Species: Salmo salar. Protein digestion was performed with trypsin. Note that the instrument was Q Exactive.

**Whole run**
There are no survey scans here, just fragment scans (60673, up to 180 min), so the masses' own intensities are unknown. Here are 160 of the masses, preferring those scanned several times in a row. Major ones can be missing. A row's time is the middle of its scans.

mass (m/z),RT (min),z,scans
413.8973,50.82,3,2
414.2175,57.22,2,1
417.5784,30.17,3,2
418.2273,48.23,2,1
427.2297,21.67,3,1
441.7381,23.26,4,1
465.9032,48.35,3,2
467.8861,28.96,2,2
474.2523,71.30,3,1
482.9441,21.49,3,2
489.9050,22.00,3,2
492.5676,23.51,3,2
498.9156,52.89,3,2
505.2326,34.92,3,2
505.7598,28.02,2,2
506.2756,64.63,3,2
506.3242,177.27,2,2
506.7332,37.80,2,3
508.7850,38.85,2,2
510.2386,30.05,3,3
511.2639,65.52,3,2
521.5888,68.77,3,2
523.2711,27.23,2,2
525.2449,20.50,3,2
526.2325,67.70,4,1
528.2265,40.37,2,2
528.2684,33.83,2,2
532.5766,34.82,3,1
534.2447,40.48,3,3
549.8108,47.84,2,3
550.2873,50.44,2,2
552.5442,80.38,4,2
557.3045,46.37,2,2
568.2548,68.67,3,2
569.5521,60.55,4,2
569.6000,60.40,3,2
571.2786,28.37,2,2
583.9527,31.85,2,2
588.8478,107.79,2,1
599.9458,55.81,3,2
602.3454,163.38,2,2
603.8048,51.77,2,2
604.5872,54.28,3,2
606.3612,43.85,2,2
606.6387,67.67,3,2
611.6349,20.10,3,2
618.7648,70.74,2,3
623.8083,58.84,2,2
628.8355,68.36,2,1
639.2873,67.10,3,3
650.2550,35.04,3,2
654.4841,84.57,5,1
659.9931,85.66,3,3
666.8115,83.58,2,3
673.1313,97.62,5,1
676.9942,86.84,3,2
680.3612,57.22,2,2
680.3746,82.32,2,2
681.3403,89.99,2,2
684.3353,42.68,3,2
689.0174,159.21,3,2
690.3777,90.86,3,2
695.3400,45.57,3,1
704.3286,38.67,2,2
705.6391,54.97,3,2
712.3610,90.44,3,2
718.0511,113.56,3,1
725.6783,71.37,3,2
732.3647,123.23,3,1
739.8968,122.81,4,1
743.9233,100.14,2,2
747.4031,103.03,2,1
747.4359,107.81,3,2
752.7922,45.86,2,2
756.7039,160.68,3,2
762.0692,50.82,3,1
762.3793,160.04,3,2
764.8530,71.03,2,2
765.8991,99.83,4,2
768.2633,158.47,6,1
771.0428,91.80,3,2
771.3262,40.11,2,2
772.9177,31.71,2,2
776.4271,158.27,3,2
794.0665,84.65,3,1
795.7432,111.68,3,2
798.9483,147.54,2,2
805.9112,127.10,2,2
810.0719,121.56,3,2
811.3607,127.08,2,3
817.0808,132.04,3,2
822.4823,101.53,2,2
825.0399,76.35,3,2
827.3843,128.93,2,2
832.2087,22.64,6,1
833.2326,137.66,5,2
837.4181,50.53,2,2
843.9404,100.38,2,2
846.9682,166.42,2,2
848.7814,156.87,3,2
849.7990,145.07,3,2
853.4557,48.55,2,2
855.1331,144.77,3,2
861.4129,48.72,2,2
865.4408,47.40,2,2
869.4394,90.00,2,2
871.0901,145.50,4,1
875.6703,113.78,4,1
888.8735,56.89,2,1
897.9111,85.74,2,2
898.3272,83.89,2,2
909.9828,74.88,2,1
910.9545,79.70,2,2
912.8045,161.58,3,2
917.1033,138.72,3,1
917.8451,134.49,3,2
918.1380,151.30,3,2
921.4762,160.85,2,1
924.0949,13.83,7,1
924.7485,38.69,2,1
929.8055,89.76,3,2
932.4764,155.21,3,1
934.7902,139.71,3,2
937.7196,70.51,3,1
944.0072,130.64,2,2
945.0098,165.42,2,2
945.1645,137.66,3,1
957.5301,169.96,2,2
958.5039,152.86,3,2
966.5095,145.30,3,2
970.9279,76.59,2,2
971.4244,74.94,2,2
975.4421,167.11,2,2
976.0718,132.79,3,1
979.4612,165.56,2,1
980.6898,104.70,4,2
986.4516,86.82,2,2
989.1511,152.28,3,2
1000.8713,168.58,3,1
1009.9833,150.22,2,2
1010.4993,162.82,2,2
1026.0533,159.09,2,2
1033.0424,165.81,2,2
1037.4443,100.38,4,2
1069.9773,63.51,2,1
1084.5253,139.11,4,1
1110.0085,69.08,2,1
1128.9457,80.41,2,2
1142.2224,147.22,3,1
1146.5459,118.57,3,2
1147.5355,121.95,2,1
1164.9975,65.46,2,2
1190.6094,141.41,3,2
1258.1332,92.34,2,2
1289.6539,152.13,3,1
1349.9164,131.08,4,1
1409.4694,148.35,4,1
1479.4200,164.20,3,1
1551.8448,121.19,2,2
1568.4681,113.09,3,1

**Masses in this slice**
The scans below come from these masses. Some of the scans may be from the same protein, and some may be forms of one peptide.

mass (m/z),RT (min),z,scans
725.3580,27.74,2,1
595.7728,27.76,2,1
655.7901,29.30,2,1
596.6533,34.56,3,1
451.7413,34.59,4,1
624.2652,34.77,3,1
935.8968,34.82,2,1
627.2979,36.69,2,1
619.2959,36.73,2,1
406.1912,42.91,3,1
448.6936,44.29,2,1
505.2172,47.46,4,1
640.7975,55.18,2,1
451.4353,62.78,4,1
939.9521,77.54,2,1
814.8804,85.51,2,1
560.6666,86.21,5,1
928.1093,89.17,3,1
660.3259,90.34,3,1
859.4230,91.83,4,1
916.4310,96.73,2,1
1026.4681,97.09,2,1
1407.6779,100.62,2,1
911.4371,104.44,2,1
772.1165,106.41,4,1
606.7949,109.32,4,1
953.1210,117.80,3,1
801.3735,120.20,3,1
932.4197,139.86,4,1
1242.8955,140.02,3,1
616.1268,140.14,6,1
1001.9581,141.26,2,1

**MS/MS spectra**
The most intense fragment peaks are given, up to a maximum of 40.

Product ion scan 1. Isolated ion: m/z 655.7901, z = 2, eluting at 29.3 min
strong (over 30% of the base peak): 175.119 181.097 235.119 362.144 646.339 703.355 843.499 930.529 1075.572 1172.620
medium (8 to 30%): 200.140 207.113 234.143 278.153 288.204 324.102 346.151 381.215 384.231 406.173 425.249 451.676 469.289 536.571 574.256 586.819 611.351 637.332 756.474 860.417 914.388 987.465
Peptide: YC[Carbamidomethyl]FHGHQFSK [confident]
Protein: Hemopexin (hpxa, A0A1S3PQV6)
Fragment matches: 234.143 is y2, 381.215 is y3, 646.339 is y5, 703.355 is y6, 987.465 is y8, 574.256 is y9++, 324.102 is b2

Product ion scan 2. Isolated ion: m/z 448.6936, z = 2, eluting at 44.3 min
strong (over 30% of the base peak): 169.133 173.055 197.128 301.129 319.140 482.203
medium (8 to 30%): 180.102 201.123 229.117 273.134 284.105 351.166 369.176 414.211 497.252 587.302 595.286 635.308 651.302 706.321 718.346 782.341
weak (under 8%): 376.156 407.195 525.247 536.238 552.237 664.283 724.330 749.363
Peptide: GDEIYHY [confident]
Protein: Hemopexin (hpxa, A0A1S3PQV6)
Fragment matches: 319.140 is y2, 482.203 is y3, 595.286 is y4, 724.330 is y5, 173.055 is b2, 301.129 is y2-H2O, 706.321 is y5-H2O, 414.211 is internal IYH

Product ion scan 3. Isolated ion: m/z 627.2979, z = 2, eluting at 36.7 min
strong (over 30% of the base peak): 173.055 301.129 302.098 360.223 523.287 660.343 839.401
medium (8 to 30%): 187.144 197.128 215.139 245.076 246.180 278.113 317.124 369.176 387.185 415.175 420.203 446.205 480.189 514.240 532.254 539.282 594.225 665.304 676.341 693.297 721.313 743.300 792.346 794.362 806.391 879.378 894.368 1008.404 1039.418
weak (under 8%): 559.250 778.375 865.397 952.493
Peptide: GDEIYH[Oxidation]YNVK [possible]
Protein: Hemopexin (hpxa, A0A1S3PQV6), if the peptide is right
Fragment matches: 246.180 is y2, 360.223 is y3, 523.287 is y4, 676.341 is y5, 839.401 is y6, 420.203 is y6++, 952.493 is y7, 173.055 is b2, 302.098 is b3, 894.368 is b7, 1008.404 is b8, 245.076 is internal DE, 278.113 is internal YN, 317.124 is internal YH[Oxidation], 480.189 is internal YH[Oxidation]Y, 559.250 is internal EIYH[Oxidation], 594.225 is internal YH[Oxidation]YN

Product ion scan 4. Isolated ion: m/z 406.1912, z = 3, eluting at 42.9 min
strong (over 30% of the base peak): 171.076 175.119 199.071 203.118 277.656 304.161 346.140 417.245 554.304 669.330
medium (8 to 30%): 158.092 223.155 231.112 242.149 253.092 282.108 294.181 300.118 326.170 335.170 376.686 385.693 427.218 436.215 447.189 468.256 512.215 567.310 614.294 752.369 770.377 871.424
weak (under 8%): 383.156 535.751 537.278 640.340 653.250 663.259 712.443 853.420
Peptide: [Delta:H(2)C(2)]-FGDTTDHIER [probable]
Protein: Hemopexin (hpxa, A0A1S3PQV6)
Fragment matches: 175.119 is y1, 304.161 is y2, 417.245 is y3, 554.304 is y4, 277.656 is y4++, 669.330 is y5, 335.170 is y5++, 770.377 is y6, 385.693 is y6++, 871.424 is y7, 436.215 is y7++, 231.112 is b2, 346.140 is b3, 447.189 is b4, 663.259 is b6, 158.092 is y1-NH3, 537.278 is y4-NH3, 752.369 is y6-H2O, 376.686 is y6-H2O++, 853.420 is y7-H2O, 203.118 is a2, 253.092 is internal DH

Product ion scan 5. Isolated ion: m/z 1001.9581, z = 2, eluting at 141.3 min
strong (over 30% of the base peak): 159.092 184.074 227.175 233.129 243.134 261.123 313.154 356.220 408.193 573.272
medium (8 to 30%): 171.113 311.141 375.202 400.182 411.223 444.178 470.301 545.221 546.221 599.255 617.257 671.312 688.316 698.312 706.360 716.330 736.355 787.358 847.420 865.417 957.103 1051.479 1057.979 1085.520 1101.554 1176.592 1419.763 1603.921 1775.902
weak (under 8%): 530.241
Peptide: GLEMDAVAVTEEGQPYFF [probable]
Protein: Hemopexin (hpxa, A0A1S3PQV6)
Fragment matches: 313.154 is y2, 573.272 is y4, 171.113 is b2, 546.221 is b5, 617.257 is b6, 716.330 is b7, 787.358 is b8, 599.255 is b6-H2O, 698.312 is b7-H2O, 408.193 is internal PYF

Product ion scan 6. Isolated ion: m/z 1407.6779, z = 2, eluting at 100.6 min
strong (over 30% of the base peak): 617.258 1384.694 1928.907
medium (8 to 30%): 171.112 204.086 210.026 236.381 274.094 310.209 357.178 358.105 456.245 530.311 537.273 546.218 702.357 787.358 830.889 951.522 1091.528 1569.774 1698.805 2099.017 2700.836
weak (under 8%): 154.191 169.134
Relative to scan 5, the neutral mass is about 811.44 Da heavier. Shared peaks include scan 5's b2, b5, b6 and b8. Shifted by that mass: scan 5's y4 to 1384.694 (y11 here).
Peptide: GLEMDAVAVTEEGQPYFFKGDHVFK [probable]
Protein: Hemopexin (hpxa, A0A1S3PQV6)
Fragment matches: 530.311 is y4, 702.357 is y6, 1384.694 is y11, 1569.774 is y13, 1698.805 is y14, 1928.907 is y16, 2099.017 is y18, 171.112 is b2, 546.218 is b5, 617.258 is b6, 787.358 is b8, 357.178 is internal DAVA

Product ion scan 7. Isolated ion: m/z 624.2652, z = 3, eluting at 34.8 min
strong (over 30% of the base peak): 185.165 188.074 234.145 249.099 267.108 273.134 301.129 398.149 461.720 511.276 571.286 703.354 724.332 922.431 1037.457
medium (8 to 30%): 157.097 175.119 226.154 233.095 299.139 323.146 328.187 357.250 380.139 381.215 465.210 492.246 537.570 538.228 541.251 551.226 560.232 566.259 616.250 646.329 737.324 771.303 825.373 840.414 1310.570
Relative to scan 1, this peptide measures about 560.21 Da heavier. The peaks in common include that scan's y2, y3, y5 and y6.
Peptide: MEHYYC[Carbamidomethyl]FHGHQFSK [confident]
Protein: Hemopexin (hpxa, A0A1S3PQV6)
Fragment matches: 234.145 is y2, 381.215 is y3, 646.329 is y5, 703.354 is y6, 840.414 is y7, 1310.570 is y10, 737.324 is y11++, 537.570 is y12+++, 398.149 is b3, 492.246 is y4-NH3, 380.139 is b3-H2O, 233.095 is a2, 323.146 is internal GHQ

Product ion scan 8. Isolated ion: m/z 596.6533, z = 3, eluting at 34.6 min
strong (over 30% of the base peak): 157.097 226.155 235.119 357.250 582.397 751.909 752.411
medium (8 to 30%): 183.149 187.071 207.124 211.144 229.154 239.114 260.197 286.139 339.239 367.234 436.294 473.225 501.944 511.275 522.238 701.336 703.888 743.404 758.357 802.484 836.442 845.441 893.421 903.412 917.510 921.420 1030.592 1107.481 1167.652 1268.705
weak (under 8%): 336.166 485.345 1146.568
Peptide: VGEPHTHLDGYPKPLK [confident]
Protein: Hemopexin (hpxa, A0A1S3PQV6)
Fragment matches: 260.197 is y2, 357.250 is y3, 485.345 is y4, 582.397 is y5, 802.484 is y7, 917.510 is y8, 1030.592 is y9, 1167.652 is y10, 1268.705 is y11, 751.909 is y13++, 157.097 is b2, 286.139 is b3, 758.357 is b7, 339.239 is y3-H2O, 183.149 is internal PL-CO, 187.071 is internal GE, 207.124 is internal PH-CO, 211.144 is internal PL, 226.155 is internal PK, 235.119 is internal PH, 239.114 is internal HT, 336.166 is internal PHT, 436.294 is internal PKPL, 473.225 is internal PHTH, 701.336 is internal PHTHLD, 752.411 is y13++ isotope

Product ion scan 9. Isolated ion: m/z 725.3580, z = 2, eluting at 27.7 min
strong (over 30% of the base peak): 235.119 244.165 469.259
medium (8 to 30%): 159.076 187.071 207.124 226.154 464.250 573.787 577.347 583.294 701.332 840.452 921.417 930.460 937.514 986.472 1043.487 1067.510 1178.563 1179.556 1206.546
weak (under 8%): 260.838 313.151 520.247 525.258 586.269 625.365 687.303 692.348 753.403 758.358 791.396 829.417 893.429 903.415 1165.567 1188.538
Against scan 8, the neutral mass is about 338.24 Da lighter. The peaks in common include scan 8's b7. Shifted by that mass: that scan's y5 to 244.165 (y2 here), y7 to 464.250 (y4 here), y9 to 692.348 (y6 here), y10 to 829.417 (y7 here), y11 to 930.460 (y8 here).
Peptide: VGEPHTHLDGYPK [confident]
Protein: Hemopexin (hpxa, A0A1S3PQV6)
Fragment matches: 244.165 is y2, 464.250 is y4, 692.348 is y6, 829.417 is y7, 930.460 is y8, 1067.510 is y9, 520.247 is b5, 758.358 is b7, 986.472 is b9, 1043.487 is b10, 1206.546 is b11, 226.154 is y2-H2O, 525.258 is y9-H2O++, 573.787 is y10-H2O++, 1188.538 is b11-H2O, 159.076 is internal GE-CO, 187.071 is internal GE, 207.124 is internal PH-CO, 235.119 is internal PH, 701.332 is internal PHTHLD

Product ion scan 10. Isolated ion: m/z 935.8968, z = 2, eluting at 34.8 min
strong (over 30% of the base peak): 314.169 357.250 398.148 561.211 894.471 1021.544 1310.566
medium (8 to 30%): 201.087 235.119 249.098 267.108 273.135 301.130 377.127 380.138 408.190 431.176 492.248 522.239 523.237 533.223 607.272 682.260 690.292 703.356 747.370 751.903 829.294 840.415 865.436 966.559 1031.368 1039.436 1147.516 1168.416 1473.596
Same neutral mass as scan 7, at another charge and at about the same time. Shared peaks include scan 7's b3, y6, y7 and y10.
Peptide: MEHYYC[Carbamidomethyl]FHGHQFSK [probable]
Protein: Hemopexin (hpxa, A0A1S3PQV6)
Fragment matches: 703.356 is y6, 840.415 is y7, 1147.516 is y9, 1310.566 is y10, 398.148 is b3, 561.211 is b4, 1031.368 is b7, 1168.416 is b8, 492.248 is y4-NH3, 380.138 is b3-H2O

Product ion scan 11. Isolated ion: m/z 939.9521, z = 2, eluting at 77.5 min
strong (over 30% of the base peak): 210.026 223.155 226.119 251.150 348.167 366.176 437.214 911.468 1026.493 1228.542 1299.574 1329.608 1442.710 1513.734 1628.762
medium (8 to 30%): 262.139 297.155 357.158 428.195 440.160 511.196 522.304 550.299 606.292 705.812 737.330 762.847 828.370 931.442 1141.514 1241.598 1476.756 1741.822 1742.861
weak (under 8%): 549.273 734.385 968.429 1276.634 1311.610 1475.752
Peptide: HLDAITSDDAGNIYAFR [confident]
Protein: Hemopexin (hpxa, A0A1S3PQV6)
Fragment matches: 911.468 is y8, 1026.493 is y9, 1141.514 is y10, 1228.542 is y11, 1329.608 is y12, 1442.710 is y13, 1513.734 is y14, 1628.762 is y15, 1741.822 is y16, 251.150 is b2, 366.176 is b3, 437.214 is b4, 550.299 is b5, 968.429 is b9, 1311.610 is y12-H2O, 348.167 is b3-H2O, 223.155 is a2, 522.304 is a5, 931.442 is precursor-NH3++

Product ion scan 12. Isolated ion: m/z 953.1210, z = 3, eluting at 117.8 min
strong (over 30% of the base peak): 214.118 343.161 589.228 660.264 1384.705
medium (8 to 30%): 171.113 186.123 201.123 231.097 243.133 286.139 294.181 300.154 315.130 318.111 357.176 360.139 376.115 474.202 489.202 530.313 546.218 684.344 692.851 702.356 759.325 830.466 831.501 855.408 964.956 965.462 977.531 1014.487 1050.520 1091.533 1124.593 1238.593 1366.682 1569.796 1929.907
Compared with scan 6, the neutral mass is about 43.00 Da heavier. Recurring here: scan 6's y4, y6, y11 and y13. Moved by the same mass: that scan's b2 to 214.118, b5 to 589.228, b6 to 660.264.
Peptide: [Carbamyl]-GLEMDAVAVTEEGQPYFFKGDHVFK [probable]
Protein: Hemopexin (hpxa, A0A1S3PQV6)
Fragment matches: 294.181 is y2, 530.313 is y4, 702.356 is y6, 830.466 is y7, 977.531 is y8, 1124.593 is y9, 1384.705 is y11, 692.851 is y11++, 1569.796 is y13, 964.956 is y16++, 1014.487 is y17++, 214.118 is b2, 343.161 is b3, 474.202 is b4, 589.228 is b5, 660.264 is b6, 759.325 is b7, 684.344 is y6-H2O, 1366.682 is y11-H2O, 186.123 is a2, 171.113 is internal AV, 201.123 is internal VT, 231.097 is internal TE, 243.133 is internal LE, 286.139 is internal DAV, 315.130 is internal EGQ, 318.111 is internal MDA, 357.176 is internal DAVA, 360.139 is internal TEE, 376.115 is internal EMD, 489.202 is internal LEMD, 965.462 is y16++ isotope

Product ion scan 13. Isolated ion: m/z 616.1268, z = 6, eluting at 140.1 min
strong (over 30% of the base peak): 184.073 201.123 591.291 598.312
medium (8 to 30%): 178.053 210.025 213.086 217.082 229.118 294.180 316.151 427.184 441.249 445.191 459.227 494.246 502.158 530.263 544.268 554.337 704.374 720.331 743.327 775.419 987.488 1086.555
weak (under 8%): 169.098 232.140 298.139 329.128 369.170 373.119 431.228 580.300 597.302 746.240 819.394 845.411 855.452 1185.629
Peptide: DISEVFPGIPDHLDAAVVC[Carbamidomethyl]PAPDC[Carbamidomethyl]EEDSVIFFK picked at isotope +3 [probable]
Protein: Hemopexin (hpxa, A0A1S3PQV6)
Fragment matches: 294.180 is y2, 441.249 is y3, 554.337 is y4, 855.452 is y7, 743.327 is y12++, 229.118 is b2, 316.151 is b3, 445.191 is b4, 544.268 is b5, 845.411 is b8, 298.139 is b3-H2O, 427.184 is b4-H2O, 201.123 is a2, 329.128 is internal C[Carbamidomethyl]PA, 373.119 is internal PDC[Carbamidomethyl], 502.158 is internal PDC[Carbamidomethyl]E

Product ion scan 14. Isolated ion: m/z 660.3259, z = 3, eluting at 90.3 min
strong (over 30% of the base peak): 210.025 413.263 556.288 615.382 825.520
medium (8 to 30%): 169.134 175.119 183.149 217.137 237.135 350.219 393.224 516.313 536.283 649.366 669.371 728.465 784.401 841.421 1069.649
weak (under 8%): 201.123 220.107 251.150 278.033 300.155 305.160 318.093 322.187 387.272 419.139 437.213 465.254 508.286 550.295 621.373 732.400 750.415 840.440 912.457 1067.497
Peptide: VHLDAITSDDAGN[Deamidated]IYAFR [confident]
Protein: Hemopexin (hpxa, A0A1S3PQV6)
Fragment matches: 175.119 is y1, 322.187 is y2, 393.224 is y3, 556.288 is y4, 669.371 is y5, 784.401 is y6, 841.421 is y7, 912.457 is y8, 237.135 is b2, 350.219 is b3, 536.283 is b5, 649.366 is b6, 750.415 is b7, 1067.497 is b10, 305.160 is y2-NH3, 732.400 is b7-H2O, 508.286 is a5, 621.373 is a6, 300.155 is internal LDA, 318.093 is internal SDD, 419.139 is internal TSDD, 437.213 is internal HLDA

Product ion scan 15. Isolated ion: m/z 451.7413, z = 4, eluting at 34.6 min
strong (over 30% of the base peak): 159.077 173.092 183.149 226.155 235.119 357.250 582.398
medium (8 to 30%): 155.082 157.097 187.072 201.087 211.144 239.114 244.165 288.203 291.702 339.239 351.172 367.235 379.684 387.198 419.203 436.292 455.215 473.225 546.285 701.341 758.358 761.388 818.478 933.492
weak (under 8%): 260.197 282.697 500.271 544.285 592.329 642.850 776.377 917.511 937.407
Peptide: none found

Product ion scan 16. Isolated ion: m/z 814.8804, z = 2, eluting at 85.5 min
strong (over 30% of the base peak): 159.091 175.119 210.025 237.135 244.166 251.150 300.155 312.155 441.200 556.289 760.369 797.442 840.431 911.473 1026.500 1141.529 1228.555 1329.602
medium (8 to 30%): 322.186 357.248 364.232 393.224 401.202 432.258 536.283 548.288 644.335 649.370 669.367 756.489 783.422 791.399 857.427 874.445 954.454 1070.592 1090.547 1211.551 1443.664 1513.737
Against scan 11, the neutral mass is about 250.14 Da lighter. Recurring here: that scan's y8, y9, y10, y11, y12 and y14. Moved by the same mass: scan 11's b5 to 300.155 (b3 here).
Peptide: DAITSDDAGNIYAFR [confident]
Protein: Hemopexin (hpxa, A0A1S3PQV6)
Fragment matches: 175.119 is y1, 322.186 is y2, 393.224 is y3, 556.289 is y4, 669.367 is y5, 783.422 is y6, 840.431 is y7, 911.473 is y8, 1026.500 is y9, 1141.529 is y10, 1228.555 is y11, 1329.602 is y12, 1513.737 is y14, 300.155 is b3, 401.202 is b4, 1211.551 is y11-NH3

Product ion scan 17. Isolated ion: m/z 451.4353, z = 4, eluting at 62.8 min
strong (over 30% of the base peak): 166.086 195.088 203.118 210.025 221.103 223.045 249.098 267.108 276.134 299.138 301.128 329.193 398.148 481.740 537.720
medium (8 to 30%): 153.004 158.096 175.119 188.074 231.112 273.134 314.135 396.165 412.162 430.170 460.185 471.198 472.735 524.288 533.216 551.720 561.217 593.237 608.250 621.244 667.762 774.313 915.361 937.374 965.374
Peptide: FMEHYYC[Carbamidomethyl]FHGHQF [possible]
Protein: Hemopexin (hpxa, A0A1S3PQV6), if the peptide is right
Fragment matches: 166.086 is y1, 276.134 is y2-H2O, 471.198 is y4-NH3, 608.250 is y5-NH3, 915.361 is y7-NH3, 621.244 is y9-NH3++

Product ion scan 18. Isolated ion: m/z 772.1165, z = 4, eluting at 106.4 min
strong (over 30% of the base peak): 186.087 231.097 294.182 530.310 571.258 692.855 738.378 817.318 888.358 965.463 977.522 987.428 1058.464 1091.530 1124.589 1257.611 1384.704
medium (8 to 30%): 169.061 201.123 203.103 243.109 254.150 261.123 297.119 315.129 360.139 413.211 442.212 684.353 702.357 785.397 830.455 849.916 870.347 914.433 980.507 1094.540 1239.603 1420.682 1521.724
Relative to scan 6, this peptide measures about 271.10 Da heavier. The peaks in common include that scan's y4, y6 and y11. Moved by the same mass: scan 6's b2 to 442.212 (b4 here), b5 to 817.318 (b7 here), b6 to 888.358 (b8 here), b8 to 1058.464 (b10 here).
Peptide: C[Pyro-carbamidomethyl]KGLEMDAVAVTEEGQPYFFKGDHVFK [likely]
Protein: Hemopexin (hpxa, A0A1S3PQV6), if the peptide is right
Fragment matches: 294.182 is y2, 530.310 is y4, 702.357 is y6, 830.455 is y7, 977.522 is y8, 1124.589 is y9, 1384.704 is y11, 692.855 is y11++, 785.397 is y13++, 849.916 is y14++, 914.433 is y15++, 442.212 is b4, 571.258 is b5, 817.318 is b7, 888.358 is b8, 987.428 is b9, 1058.464 is b10, 870.347 is b8-H2O, 186.087 is internal GQ, 201.123 is internal VT, 203.103 is internal TE-CO, 231.097 is internal TE, 261.123 is internal PY, 297.119 is internal EGQ-H2O, 315.129 is internal EGQ, 360.139 is internal TEE

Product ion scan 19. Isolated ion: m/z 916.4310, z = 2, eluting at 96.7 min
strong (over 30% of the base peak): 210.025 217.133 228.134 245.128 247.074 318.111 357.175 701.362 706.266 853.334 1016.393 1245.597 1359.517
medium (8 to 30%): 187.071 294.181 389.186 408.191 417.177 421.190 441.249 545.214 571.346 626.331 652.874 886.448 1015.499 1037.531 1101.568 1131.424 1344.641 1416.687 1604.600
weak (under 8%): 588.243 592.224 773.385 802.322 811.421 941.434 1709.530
Peptide: MDAVAVTEEGQPYFFK [confident]
Protein: Hemopexin (hpxa, A0A1S3PQV6)
Fragment matches: 294.181 is y2, 441.249 is y3, 701.362 is y5, 886.448 is y7, 1015.499 is y8, 1245.597 is y10, 1344.641 is y11, 247.074 is b2, 318.111 is b3, 417.177 is b4, 389.186 is a4, 357.175 is internal DAVA, 408.191 is internal PYF

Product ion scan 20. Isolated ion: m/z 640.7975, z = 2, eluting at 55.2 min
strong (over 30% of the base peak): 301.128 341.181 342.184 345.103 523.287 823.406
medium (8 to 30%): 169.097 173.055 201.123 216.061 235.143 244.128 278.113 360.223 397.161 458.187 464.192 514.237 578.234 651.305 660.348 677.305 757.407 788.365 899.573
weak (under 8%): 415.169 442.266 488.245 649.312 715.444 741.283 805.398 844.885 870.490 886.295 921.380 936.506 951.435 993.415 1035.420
Peptide: [Carbamyl]-GDEIYHYNVK [probable]
Protein: Hemopexin (hpxa, A0A1S3PQV6)
Fragment matches: 360.223 is y3, 523.287 is y4, 660.348 is y5, 823.406 is y6, 936.506 is y7, 216.061 is b2, 345.103 is b3, 458.187 is b4, 921.380 is b7, 1035.420 is b8, 415.169 is internal HYN, 464.192 is internal YHY, 514.237 is internal HYNV, 578.234 is internal YHYN

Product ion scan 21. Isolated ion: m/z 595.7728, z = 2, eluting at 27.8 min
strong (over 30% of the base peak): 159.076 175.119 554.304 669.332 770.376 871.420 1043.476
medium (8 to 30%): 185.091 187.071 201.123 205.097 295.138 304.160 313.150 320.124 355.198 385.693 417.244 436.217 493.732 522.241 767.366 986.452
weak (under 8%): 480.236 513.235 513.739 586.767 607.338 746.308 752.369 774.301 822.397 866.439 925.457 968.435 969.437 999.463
Against scan 4, the neutral mass is about 26.02 Da lighter. Shared peaks include scan 4's y2, y3, y4, y5, y6, y6++, y7 and y7++. Shifted by that mass: scan 4's b2 to 205.097, b3 to 320.124.
Peptide: FGDTTDHIER [confident]
Protein: Hemopexin (hpxa, A0A1S3PQV6)
Fragment matches: 175.119 is y1, 304.160 is y2, 417.244 is y3, 554.304 is y4, 669.332 is y5, 770.376 is y6, 385.693 is y6++, 871.420 is y7, 436.217 is y7++, 986.452 is y8, 493.732 is y8++, 1043.476 is y9, 522.241 is y9++, 205.097 is b2, 320.124 is b3, 774.301 is b7, 752.369 is y6-H2O, 968.435 is y8-H2O, 513.235 is y9-H2O++, 746.308 is a7, 586.767 is precursor-H2O++, 513.739 is y9-H2O++ isotope, 969.437 is y8-H2O isotope

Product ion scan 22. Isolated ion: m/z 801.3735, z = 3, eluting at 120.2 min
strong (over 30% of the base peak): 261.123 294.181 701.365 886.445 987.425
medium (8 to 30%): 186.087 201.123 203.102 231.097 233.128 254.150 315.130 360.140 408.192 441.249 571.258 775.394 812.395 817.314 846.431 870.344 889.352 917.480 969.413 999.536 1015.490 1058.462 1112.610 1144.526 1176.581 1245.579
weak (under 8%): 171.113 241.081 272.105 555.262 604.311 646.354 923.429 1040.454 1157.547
Against scan 19, this peptide measures about 570.25 Da heavier. Shared peaks include that scan's y2, y3, y5, y7, y8 and y10. Shifted by that mass: that scan's b2 to 817.314 (b7 here), b4 to 987.425 (b9 here).
Peptide: C[Pyro-carbamidomethyl]KGLEMDAVAVTEEGQPYFFK [likely]
Protein: Hemopexin (hpxa, A0A1S3PQV6), if the peptide is right
Fragment matches: 294.181 is y2, 441.249 is y3, 604.311 is y4, 701.365 is y5, 886.445 is y7, 1015.490 is y8, 1144.526 is y9, 1245.579 is y10, 272.105 is b2, 571.258 is b5, 817.314 is b7, 987.425 is b9, 1058.462 is b10, 812.395 is y6-NH3, 870.344 is b8-H2O, 969.413 is b9-H2O, 1040.454 is b10-H2O, 171.113 is internal GL, 186.087 is internal GQ, 201.123 is internal VT, 203.102 is internal TE-CO, 231.097 is internal TE, 233.128 is internal PY-CO, 261.123 is internal PY, 315.130 is internal EGQ, 360.140 is internal TEE, 408.192 is internal PYF, 555.262 is internal PYFF

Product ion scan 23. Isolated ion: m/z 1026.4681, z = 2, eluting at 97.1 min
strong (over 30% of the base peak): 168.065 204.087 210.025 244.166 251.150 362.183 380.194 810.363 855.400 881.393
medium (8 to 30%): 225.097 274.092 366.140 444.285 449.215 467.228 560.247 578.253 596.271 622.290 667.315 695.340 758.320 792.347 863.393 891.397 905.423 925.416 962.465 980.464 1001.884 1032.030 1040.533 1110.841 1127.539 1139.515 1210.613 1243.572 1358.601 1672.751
Peptide: ELHSEVDAVFSYENHLY [confident]
Protein: Hemopexin (hpxa, A0A1S3PQV6)
Fragment matches: 925.416 is y7, 1672.751 is y14, 905.423 is y15++, 380.194 is b3, 467.228 is b4, 596.271 is b5, 695.340 is b6, 810.363 is b7, 881.393 is b8, 980.464 is b9, 1127.539 is b10, 362.183 is b3-H2O, 449.215 is b4-H2O, 578.253 is b5-H2O, 792.347 is b7-H2O, 863.393 is b8-H2O, 962.465 is b9-H2O, 225.097 is internal HS, 251.150 is internal LH

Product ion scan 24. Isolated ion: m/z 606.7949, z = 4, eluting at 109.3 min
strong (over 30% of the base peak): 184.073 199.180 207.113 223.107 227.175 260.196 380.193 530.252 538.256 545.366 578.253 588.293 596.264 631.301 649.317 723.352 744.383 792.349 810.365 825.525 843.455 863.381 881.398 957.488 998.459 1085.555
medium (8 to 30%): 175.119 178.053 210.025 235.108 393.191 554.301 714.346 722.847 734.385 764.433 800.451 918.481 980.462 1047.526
Against scan 23, the neutral mass is about 372.23 Da heavier. The peaks in common include scan 23's b3, b5, b7, b8 and b9.
Peptide: ELHSEVDAVFSYENHLYMIK [confident]
Protein: Hemopexin (hpxa, A0A1S3PQV6)
Fragment matches: 260.196 is y2, 554.301 is y4, 918.481 is y7, 1047.526 is y8, 649.317 is y10++, 722.847 is y11++, 380.193 is b3, 596.264 is b5, 810.365 is b7, 881.398 is b8, 980.462 is b9, 714.346 is y11-NH3++, 578.253 is b5-H2O, 792.349 is b7-H2O, 863.381 is b8-H2O, 723.352 is y11++ isotope

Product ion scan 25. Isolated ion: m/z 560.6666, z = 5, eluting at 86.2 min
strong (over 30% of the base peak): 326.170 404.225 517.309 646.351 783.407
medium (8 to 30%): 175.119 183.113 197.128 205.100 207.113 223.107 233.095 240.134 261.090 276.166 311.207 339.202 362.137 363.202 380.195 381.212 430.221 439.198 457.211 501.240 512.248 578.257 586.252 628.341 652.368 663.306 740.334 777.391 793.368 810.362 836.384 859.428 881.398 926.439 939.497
Peptide: ELHSEVDAVFSYENHLYM[Oxidation]IKDDK picked at isotope +1 [possible]
Protein: Hemopexin (hpxa, A0A1S3PQV6), if the peptide is right
Fragment matches: 836.384 is y13++, 380.195 is b3, 810.362 is b7, 881.398 is b8, 578.257 is b5-H2O

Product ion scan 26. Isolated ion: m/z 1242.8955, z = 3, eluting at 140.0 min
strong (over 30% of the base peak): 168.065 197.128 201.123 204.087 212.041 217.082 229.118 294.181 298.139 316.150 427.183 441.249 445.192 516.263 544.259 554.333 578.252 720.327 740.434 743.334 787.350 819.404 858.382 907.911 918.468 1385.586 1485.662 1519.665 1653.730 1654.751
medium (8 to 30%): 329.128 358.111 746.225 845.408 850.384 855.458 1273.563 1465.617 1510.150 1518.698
Peptide: DISEVFPGIPDHLDAAVVC[Carbamidomethyl]PAPDC[Carbamidomethyl]EEDSVIFFK with a potassium ion in place of a proton (+37.956 Da) (unlocalised) [probable]
Protein: Hemopexin (hpxa, A0A1S3PQV6)
Fragment matches: 294.181 is y2, 441.249 is y3, 554.333 is y4, 740.434 is y6, 855.458 is y7, 1273.563 is y10, 1485.662 is y12, 743.334 is y12++, 1653.730 is y14, 1518.698 is y27++, 229.118 is b2, 316.150 is b3, 445.192 is b4, 544.259 is b5, 845.408 is b8, 787.350 is b14++, 858.382 is b16++, 907.911 is b17++, 1510.150 is y27-NH3++, 298.139 is b3-H2O, 427.183 is b4-H2O, 201.123 is a2, 516.263 is a5, 217.082 is internal SE, 329.128 is internal C[Carbamidomethyl]PA, 746.225 is internal PDC[Carbamidomethyl]EED

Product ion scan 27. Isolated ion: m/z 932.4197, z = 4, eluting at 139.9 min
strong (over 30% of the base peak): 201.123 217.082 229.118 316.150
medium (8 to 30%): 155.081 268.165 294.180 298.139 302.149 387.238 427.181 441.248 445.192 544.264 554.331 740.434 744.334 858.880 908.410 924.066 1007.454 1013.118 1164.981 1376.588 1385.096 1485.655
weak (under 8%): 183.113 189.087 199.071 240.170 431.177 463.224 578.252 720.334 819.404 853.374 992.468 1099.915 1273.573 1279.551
Peptide: DISEVFPGIPDHLDAAVVC[Carbamidomethyl]PAPDC[Carbamidomethyl]EEDSVIFFK and a calcium ion in place of two protons (+37.947 Da), position not fixed by the fragments [possible]
Protein: Hemopexin (hpxa, A0A1S3PQV6), if the peptide is right
Fragment matches: 294.180 is y2, 441.248 is y3, 554.331 is y4, 740.434 is y6, 1273.573 is y10, 1485.655 is y12, 1385.096 is y24++, 229.118 is b2, 316.150 is b3, 445.192 is b4, 544.264 is b5, 1376.588 is y24-NH3++, 298.139 is b3-H2O, 427.181 is b4-H2O, 201.123 is a2, 155.081 is internal PG, 189.087 is internal SE-CO, 199.071 is internal SE-H2O, 217.082 is internal SE, 268.165 is internal PGI, 302.149 is internal FPG, 431.177 is internal EDSV

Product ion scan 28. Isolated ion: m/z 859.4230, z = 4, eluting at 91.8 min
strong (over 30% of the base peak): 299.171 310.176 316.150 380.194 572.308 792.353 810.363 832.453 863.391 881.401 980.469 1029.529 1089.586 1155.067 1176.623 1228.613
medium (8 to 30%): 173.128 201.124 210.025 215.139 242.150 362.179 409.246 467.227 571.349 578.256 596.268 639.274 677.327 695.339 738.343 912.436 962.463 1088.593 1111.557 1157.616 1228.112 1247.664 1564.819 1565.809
Against scan 24, this peptide measures about 1010.51 Da heavier. Shared peaks include that scan's b3, b5, b7, b8 and b9. Moved by the same mass, divided by the ion's charge: scan 24's y4 to 1564.819 (y12 here), y11++ to 1228.112 (y19++ here).
Peptide: ELHSEVDAVFSYENHLYMIKDDKVYVYK [probable]
Protein: Hemopexin (hpxa, A0A1S3PQV6)
Fragment matches: 310.176 is y2, 409.246 is y3, 572.308 is y4, 1029.529 is y8, 1157.616 is y9, 1564.819 is y12, 1228.112 is y19++, 380.194 is b3, 467.227 is b4, 596.268 is b5, 695.339 is b6, 810.363 is b7, 881.401 is b8, 980.469 is b9, 362.179 is b3-H2O, 578.256 is b5-H2O, 677.327 is b6-H2O, 792.353 is b7-H2O, 863.391 is b8-H2O, 962.463 is b9-H2O, 215.139 is a2, 316.150 is internal SEV, 1228.613 is y19++ isotope, 1565.809 is y12 isotope
Further peaks fit a co-eluting peptide: IQGIVDVTKDM[Oxidation]IASGSLSETVIQR/3 at m/z 859.46, with 242.150 is b2, 299.171 is b3, 832.453 is y7, 1089.586 is y10, 1176.623 is y11, 1247.664 is y12

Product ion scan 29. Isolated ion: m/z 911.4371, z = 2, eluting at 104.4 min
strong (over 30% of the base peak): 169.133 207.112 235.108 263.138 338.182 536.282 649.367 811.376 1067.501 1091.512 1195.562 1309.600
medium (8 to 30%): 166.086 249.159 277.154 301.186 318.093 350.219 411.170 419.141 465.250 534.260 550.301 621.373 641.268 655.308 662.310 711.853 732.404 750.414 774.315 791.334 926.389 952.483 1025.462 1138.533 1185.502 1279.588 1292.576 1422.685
Compared with scan 14, this peptide measures about 157.10 Da lighter. Shared peaks include scan 14's b3, b5, b6, b7 and b10.
Peptide: VHLDAITSDDAGNIYAF [confident]
Protein: Hemopexin (hpxa, A0A1S3PQV6)
Fragment matches: 166.086 is y1, 350.219 is b3, 465.250 is b4, 536.282 is b5, 649.367 is b6, 750.414 is b7, 952.483 is b9, 1067.501 is b10, 534.260 is b10++, 1138.533 is b11, 1195.562 is b12, 1309.600 is b13, 655.308 is b13++, 1422.685 is b14, 711.853 is b14++, 732.404 is b7-H2O, 1292.576 is b13-NH3, 621.373 is a6, 207.112 is internal YA-CO, 235.108 is internal YA, 249.159 is internal IY-CO, 277.154 is internal IY, 318.093 is internal SDD, 419.141 is internal TSDD

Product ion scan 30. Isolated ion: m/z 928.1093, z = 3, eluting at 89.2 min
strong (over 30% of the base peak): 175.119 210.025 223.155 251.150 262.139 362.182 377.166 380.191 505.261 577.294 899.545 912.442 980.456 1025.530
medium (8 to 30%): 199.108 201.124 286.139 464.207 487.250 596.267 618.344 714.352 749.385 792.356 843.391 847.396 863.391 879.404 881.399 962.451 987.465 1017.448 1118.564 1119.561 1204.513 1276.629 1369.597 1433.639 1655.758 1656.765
Against scan 24, this peptide measures about 358.16 Da heavier. Recurring here: that scan's b3, b5, b8 and b9. Shifted by that mass: that scan's y2 to 618.344 (y5 here), y4 to 912.442 (y7 here), y7 to 1276.629 (y10 here).
Peptide: ELHSEVDAVFSYENHLYMIKDDK [confident]
Protein: Hemopexin (hpxa, A0A1S3PQV6)
Fragment matches: 262.139 is y2, 377.166 is y3, 505.261 is y4, 618.344 is y5, 749.385 is y6, 912.442 is y7, 1025.530 is y8, 1276.629 is y10, 1655.758 is y13, 847.396 is y21+++, 380.191 is b3, 596.267 is b5, 881.399 is b8, 980.456 is b9, 487.250 is y4-H2O, 362.182 is b3-H2O, 792.356 is b7-H2O, 863.391 is b8-H2O, 962.451 is b9-H2O, 223.155 is internal LH-CO, 251.150 is internal LH, 286.139 is internal VDA, 1656.765 is y13 isotope

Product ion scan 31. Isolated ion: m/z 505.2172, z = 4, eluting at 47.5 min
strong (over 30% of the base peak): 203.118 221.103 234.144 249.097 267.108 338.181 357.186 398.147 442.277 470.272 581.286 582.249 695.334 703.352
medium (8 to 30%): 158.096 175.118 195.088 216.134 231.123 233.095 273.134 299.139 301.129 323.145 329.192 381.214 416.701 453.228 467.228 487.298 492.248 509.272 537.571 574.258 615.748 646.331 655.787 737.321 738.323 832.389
Against scan 7, the neutral mass is about 147.07 Da heavier. Recurring here: that scan's y2, y3, y5, y6, y11++ and y12+++.
Peptide: FMEHYYC[Carbamidomethyl]FHGHQFSK [confident]
Protein: Hemopexin (hpxa, A0A1S3PQV6)
Fragment matches: 234.144 is y2, 381.214 is y3, 509.272 is y4, 646.331 is y5, 703.352 is y6, 574.258 is y9++, 655.787 is y10++, 737.321 is y11++, 537.571 is y12+++, 216.134 is y2-H2O, 492.248 is y4-NH3, 323.145 is internal GHQ, 398.147 is internal MEH

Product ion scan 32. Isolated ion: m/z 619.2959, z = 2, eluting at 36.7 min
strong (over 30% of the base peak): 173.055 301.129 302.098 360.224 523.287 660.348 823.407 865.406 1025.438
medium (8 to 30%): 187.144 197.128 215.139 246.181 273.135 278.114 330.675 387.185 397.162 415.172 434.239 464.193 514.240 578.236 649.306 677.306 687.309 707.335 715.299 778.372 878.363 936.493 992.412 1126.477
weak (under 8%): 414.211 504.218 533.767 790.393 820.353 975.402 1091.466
Against scan 20, the neutral mass is about 43.00 Da lighter. Recurring here: scan 20's y3, y4, y5, y6 and y7. Shifted by that mass: scan 20's b2 to 173.055, b3 to 302.098, b7 to 878.363, b8 to 992.412.
Peptide: GDEIYHYNVK [confident]
Protein: Hemopexin (hpxa, A0A1S3PQV6)
Fragment matches: 246.181 is y2, 360.224 is y3, 523.287 is y4, 660.348 is y5, 330.675 is y5++, 823.407 is y6, 936.493 is y7, 173.055 is b2, 302.098 is b3, 578.236 is b5, 715.299 is b6, 878.363 is b7, 992.412 is b8, 1091.466 is b9, 687.309 is a6, 273.135 is internal YH-CO, 278.114 is internal YN, 301.129 is internal YH, 414.211 is internal IYH, 415.172 is internal HYN, 464.193 is internal YHY, 514.240 is internal HYNV
Further peaks fit a co-eluting peptide: ITC[Carbamidomethyl]SASGEWTK/2 at m/z 620.29, with 215.139 is b2, 434.239 is y3, 707.335 is y6, 778.372 is y7, 865.406 is y8, 1025.438 is y9, 1126.477 is y10

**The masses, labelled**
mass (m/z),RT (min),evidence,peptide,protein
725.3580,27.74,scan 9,VGEPHTHLDGYPK,hpxa
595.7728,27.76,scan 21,FGDTTDHIER,hpxa
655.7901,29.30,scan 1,YC[Carbamidomethyl]FHGHQFSK,hpxa
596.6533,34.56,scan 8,VGEPHTHLDGYPKPLK,hpxa
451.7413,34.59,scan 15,unknown,-
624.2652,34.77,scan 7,MEHYYC[Carbamidomethyl]FHGHQFSK,hpxa
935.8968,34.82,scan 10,MEHYYC[Carbamidomethyl]FHGHQFSK,hpxa
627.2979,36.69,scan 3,GDEIYH[Oxidation]YNVK (only a guess),"hpxa, if the peptide is right"
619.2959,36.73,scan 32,GDEIYHYNVK,hpxa
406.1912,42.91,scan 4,[Delta:H(2)C(2)]-FGDTTDHIER,hpxa
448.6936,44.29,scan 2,GDEIYHY,hpxa
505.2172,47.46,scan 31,FMEHYYC[Carbamidomethyl]FHGHQFSK,hpxa
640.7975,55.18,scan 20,[Carbamyl]-GDEIYHYNVK,hpxa
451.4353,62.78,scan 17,FMEHYYC[Carbamidomethyl]FHGHQF (only a guess),"hpxa, if the peptide is right"
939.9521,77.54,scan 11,HLDAITSDDAGNIYAFR,hpxa
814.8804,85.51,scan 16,DAITSDDAGNIYAFR,hpxa
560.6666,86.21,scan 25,ELHSEVDAVFSYENHLYM[Oxidation]IKDDK picked at isotope +1 (uncertain),"hpxa, if the peptide is right"
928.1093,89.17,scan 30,ELHSEVDAVFSYENHLYMIKDDK,hpxa
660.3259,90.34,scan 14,VHLDAITSDDAGN[Deamidated]IYAFR,hpxa
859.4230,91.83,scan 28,ELHSEVDAVFSYENHLYMIKDDKVYVYK,hpxa
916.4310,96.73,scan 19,MDAVAVTEEGQPYFFK,hpxa
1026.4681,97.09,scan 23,ELHSEVDAVFSYENHLY,hpxa
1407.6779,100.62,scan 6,GLEMDAVAVTEEGQPYFFKGDHVFK,hpxa
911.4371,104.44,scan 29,VHLDAITSDDAGNIYAF,hpxa
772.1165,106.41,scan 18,C[Pyro-carbamidomethyl]KGLEMDAVAVTEEGQPYFFKGDHVFK (uncertain),"hpxa, if the peptide is right"
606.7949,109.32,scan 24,ELHSEVDAVFSYENHLYMIK,hpxa
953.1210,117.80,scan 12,[Carbamyl]-GLEMDAVAVTEEGQPYFFKGDHVFK,hpxa
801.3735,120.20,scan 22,C[Pyro-carbamidomethyl]KGLEMDAVAVTEEGQPYFFK (uncertain),"hpxa, if the peptide is right"
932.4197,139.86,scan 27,"DISEVFPGIPDHLDAAVVC[Carbamidomethyl]PAPDC[Carbamidomethyl]EEDSVIFFK, carrying a calcium ion in place of two protons (+37.947 Da) at an undetermined site (only a guess)","hpxa, if the peptide is right"
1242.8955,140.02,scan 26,DISEVFPGIPDHLDAAVVC[Carbamidomethyl]PAPDC[Carbamidomethyl]EEDSVIFFK with a potassium ion in place of a proton (+37.956 Da); the site is not settled,hpxa
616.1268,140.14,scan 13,DISEVFPGIPDHLDAAVVC[Carbamidomethyl]PAPDC[Carbamidomethyl]EEDSVIFFK picked at isotope +3,hpxa
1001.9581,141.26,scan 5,GLEMDAVAVTEEGQPYFF,hpxa

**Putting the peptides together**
- Scans 1, 2, 4, 5, 6, 7, 8, 9, 10, 11, 12, 13, 14, 16, 19, 20, 21, 23, 24, 26, 28, 29, 30, 31 and 32: 20 peptides of Hemopexin (hpxa, A0A1S3PQV6). These scans cover residues 54-78, 144-186, 207-221, 247-256, 262-279 and 304-347 of its 448 residues. Scans 3, 17, 18, 22, 25 and 27 may belong here too.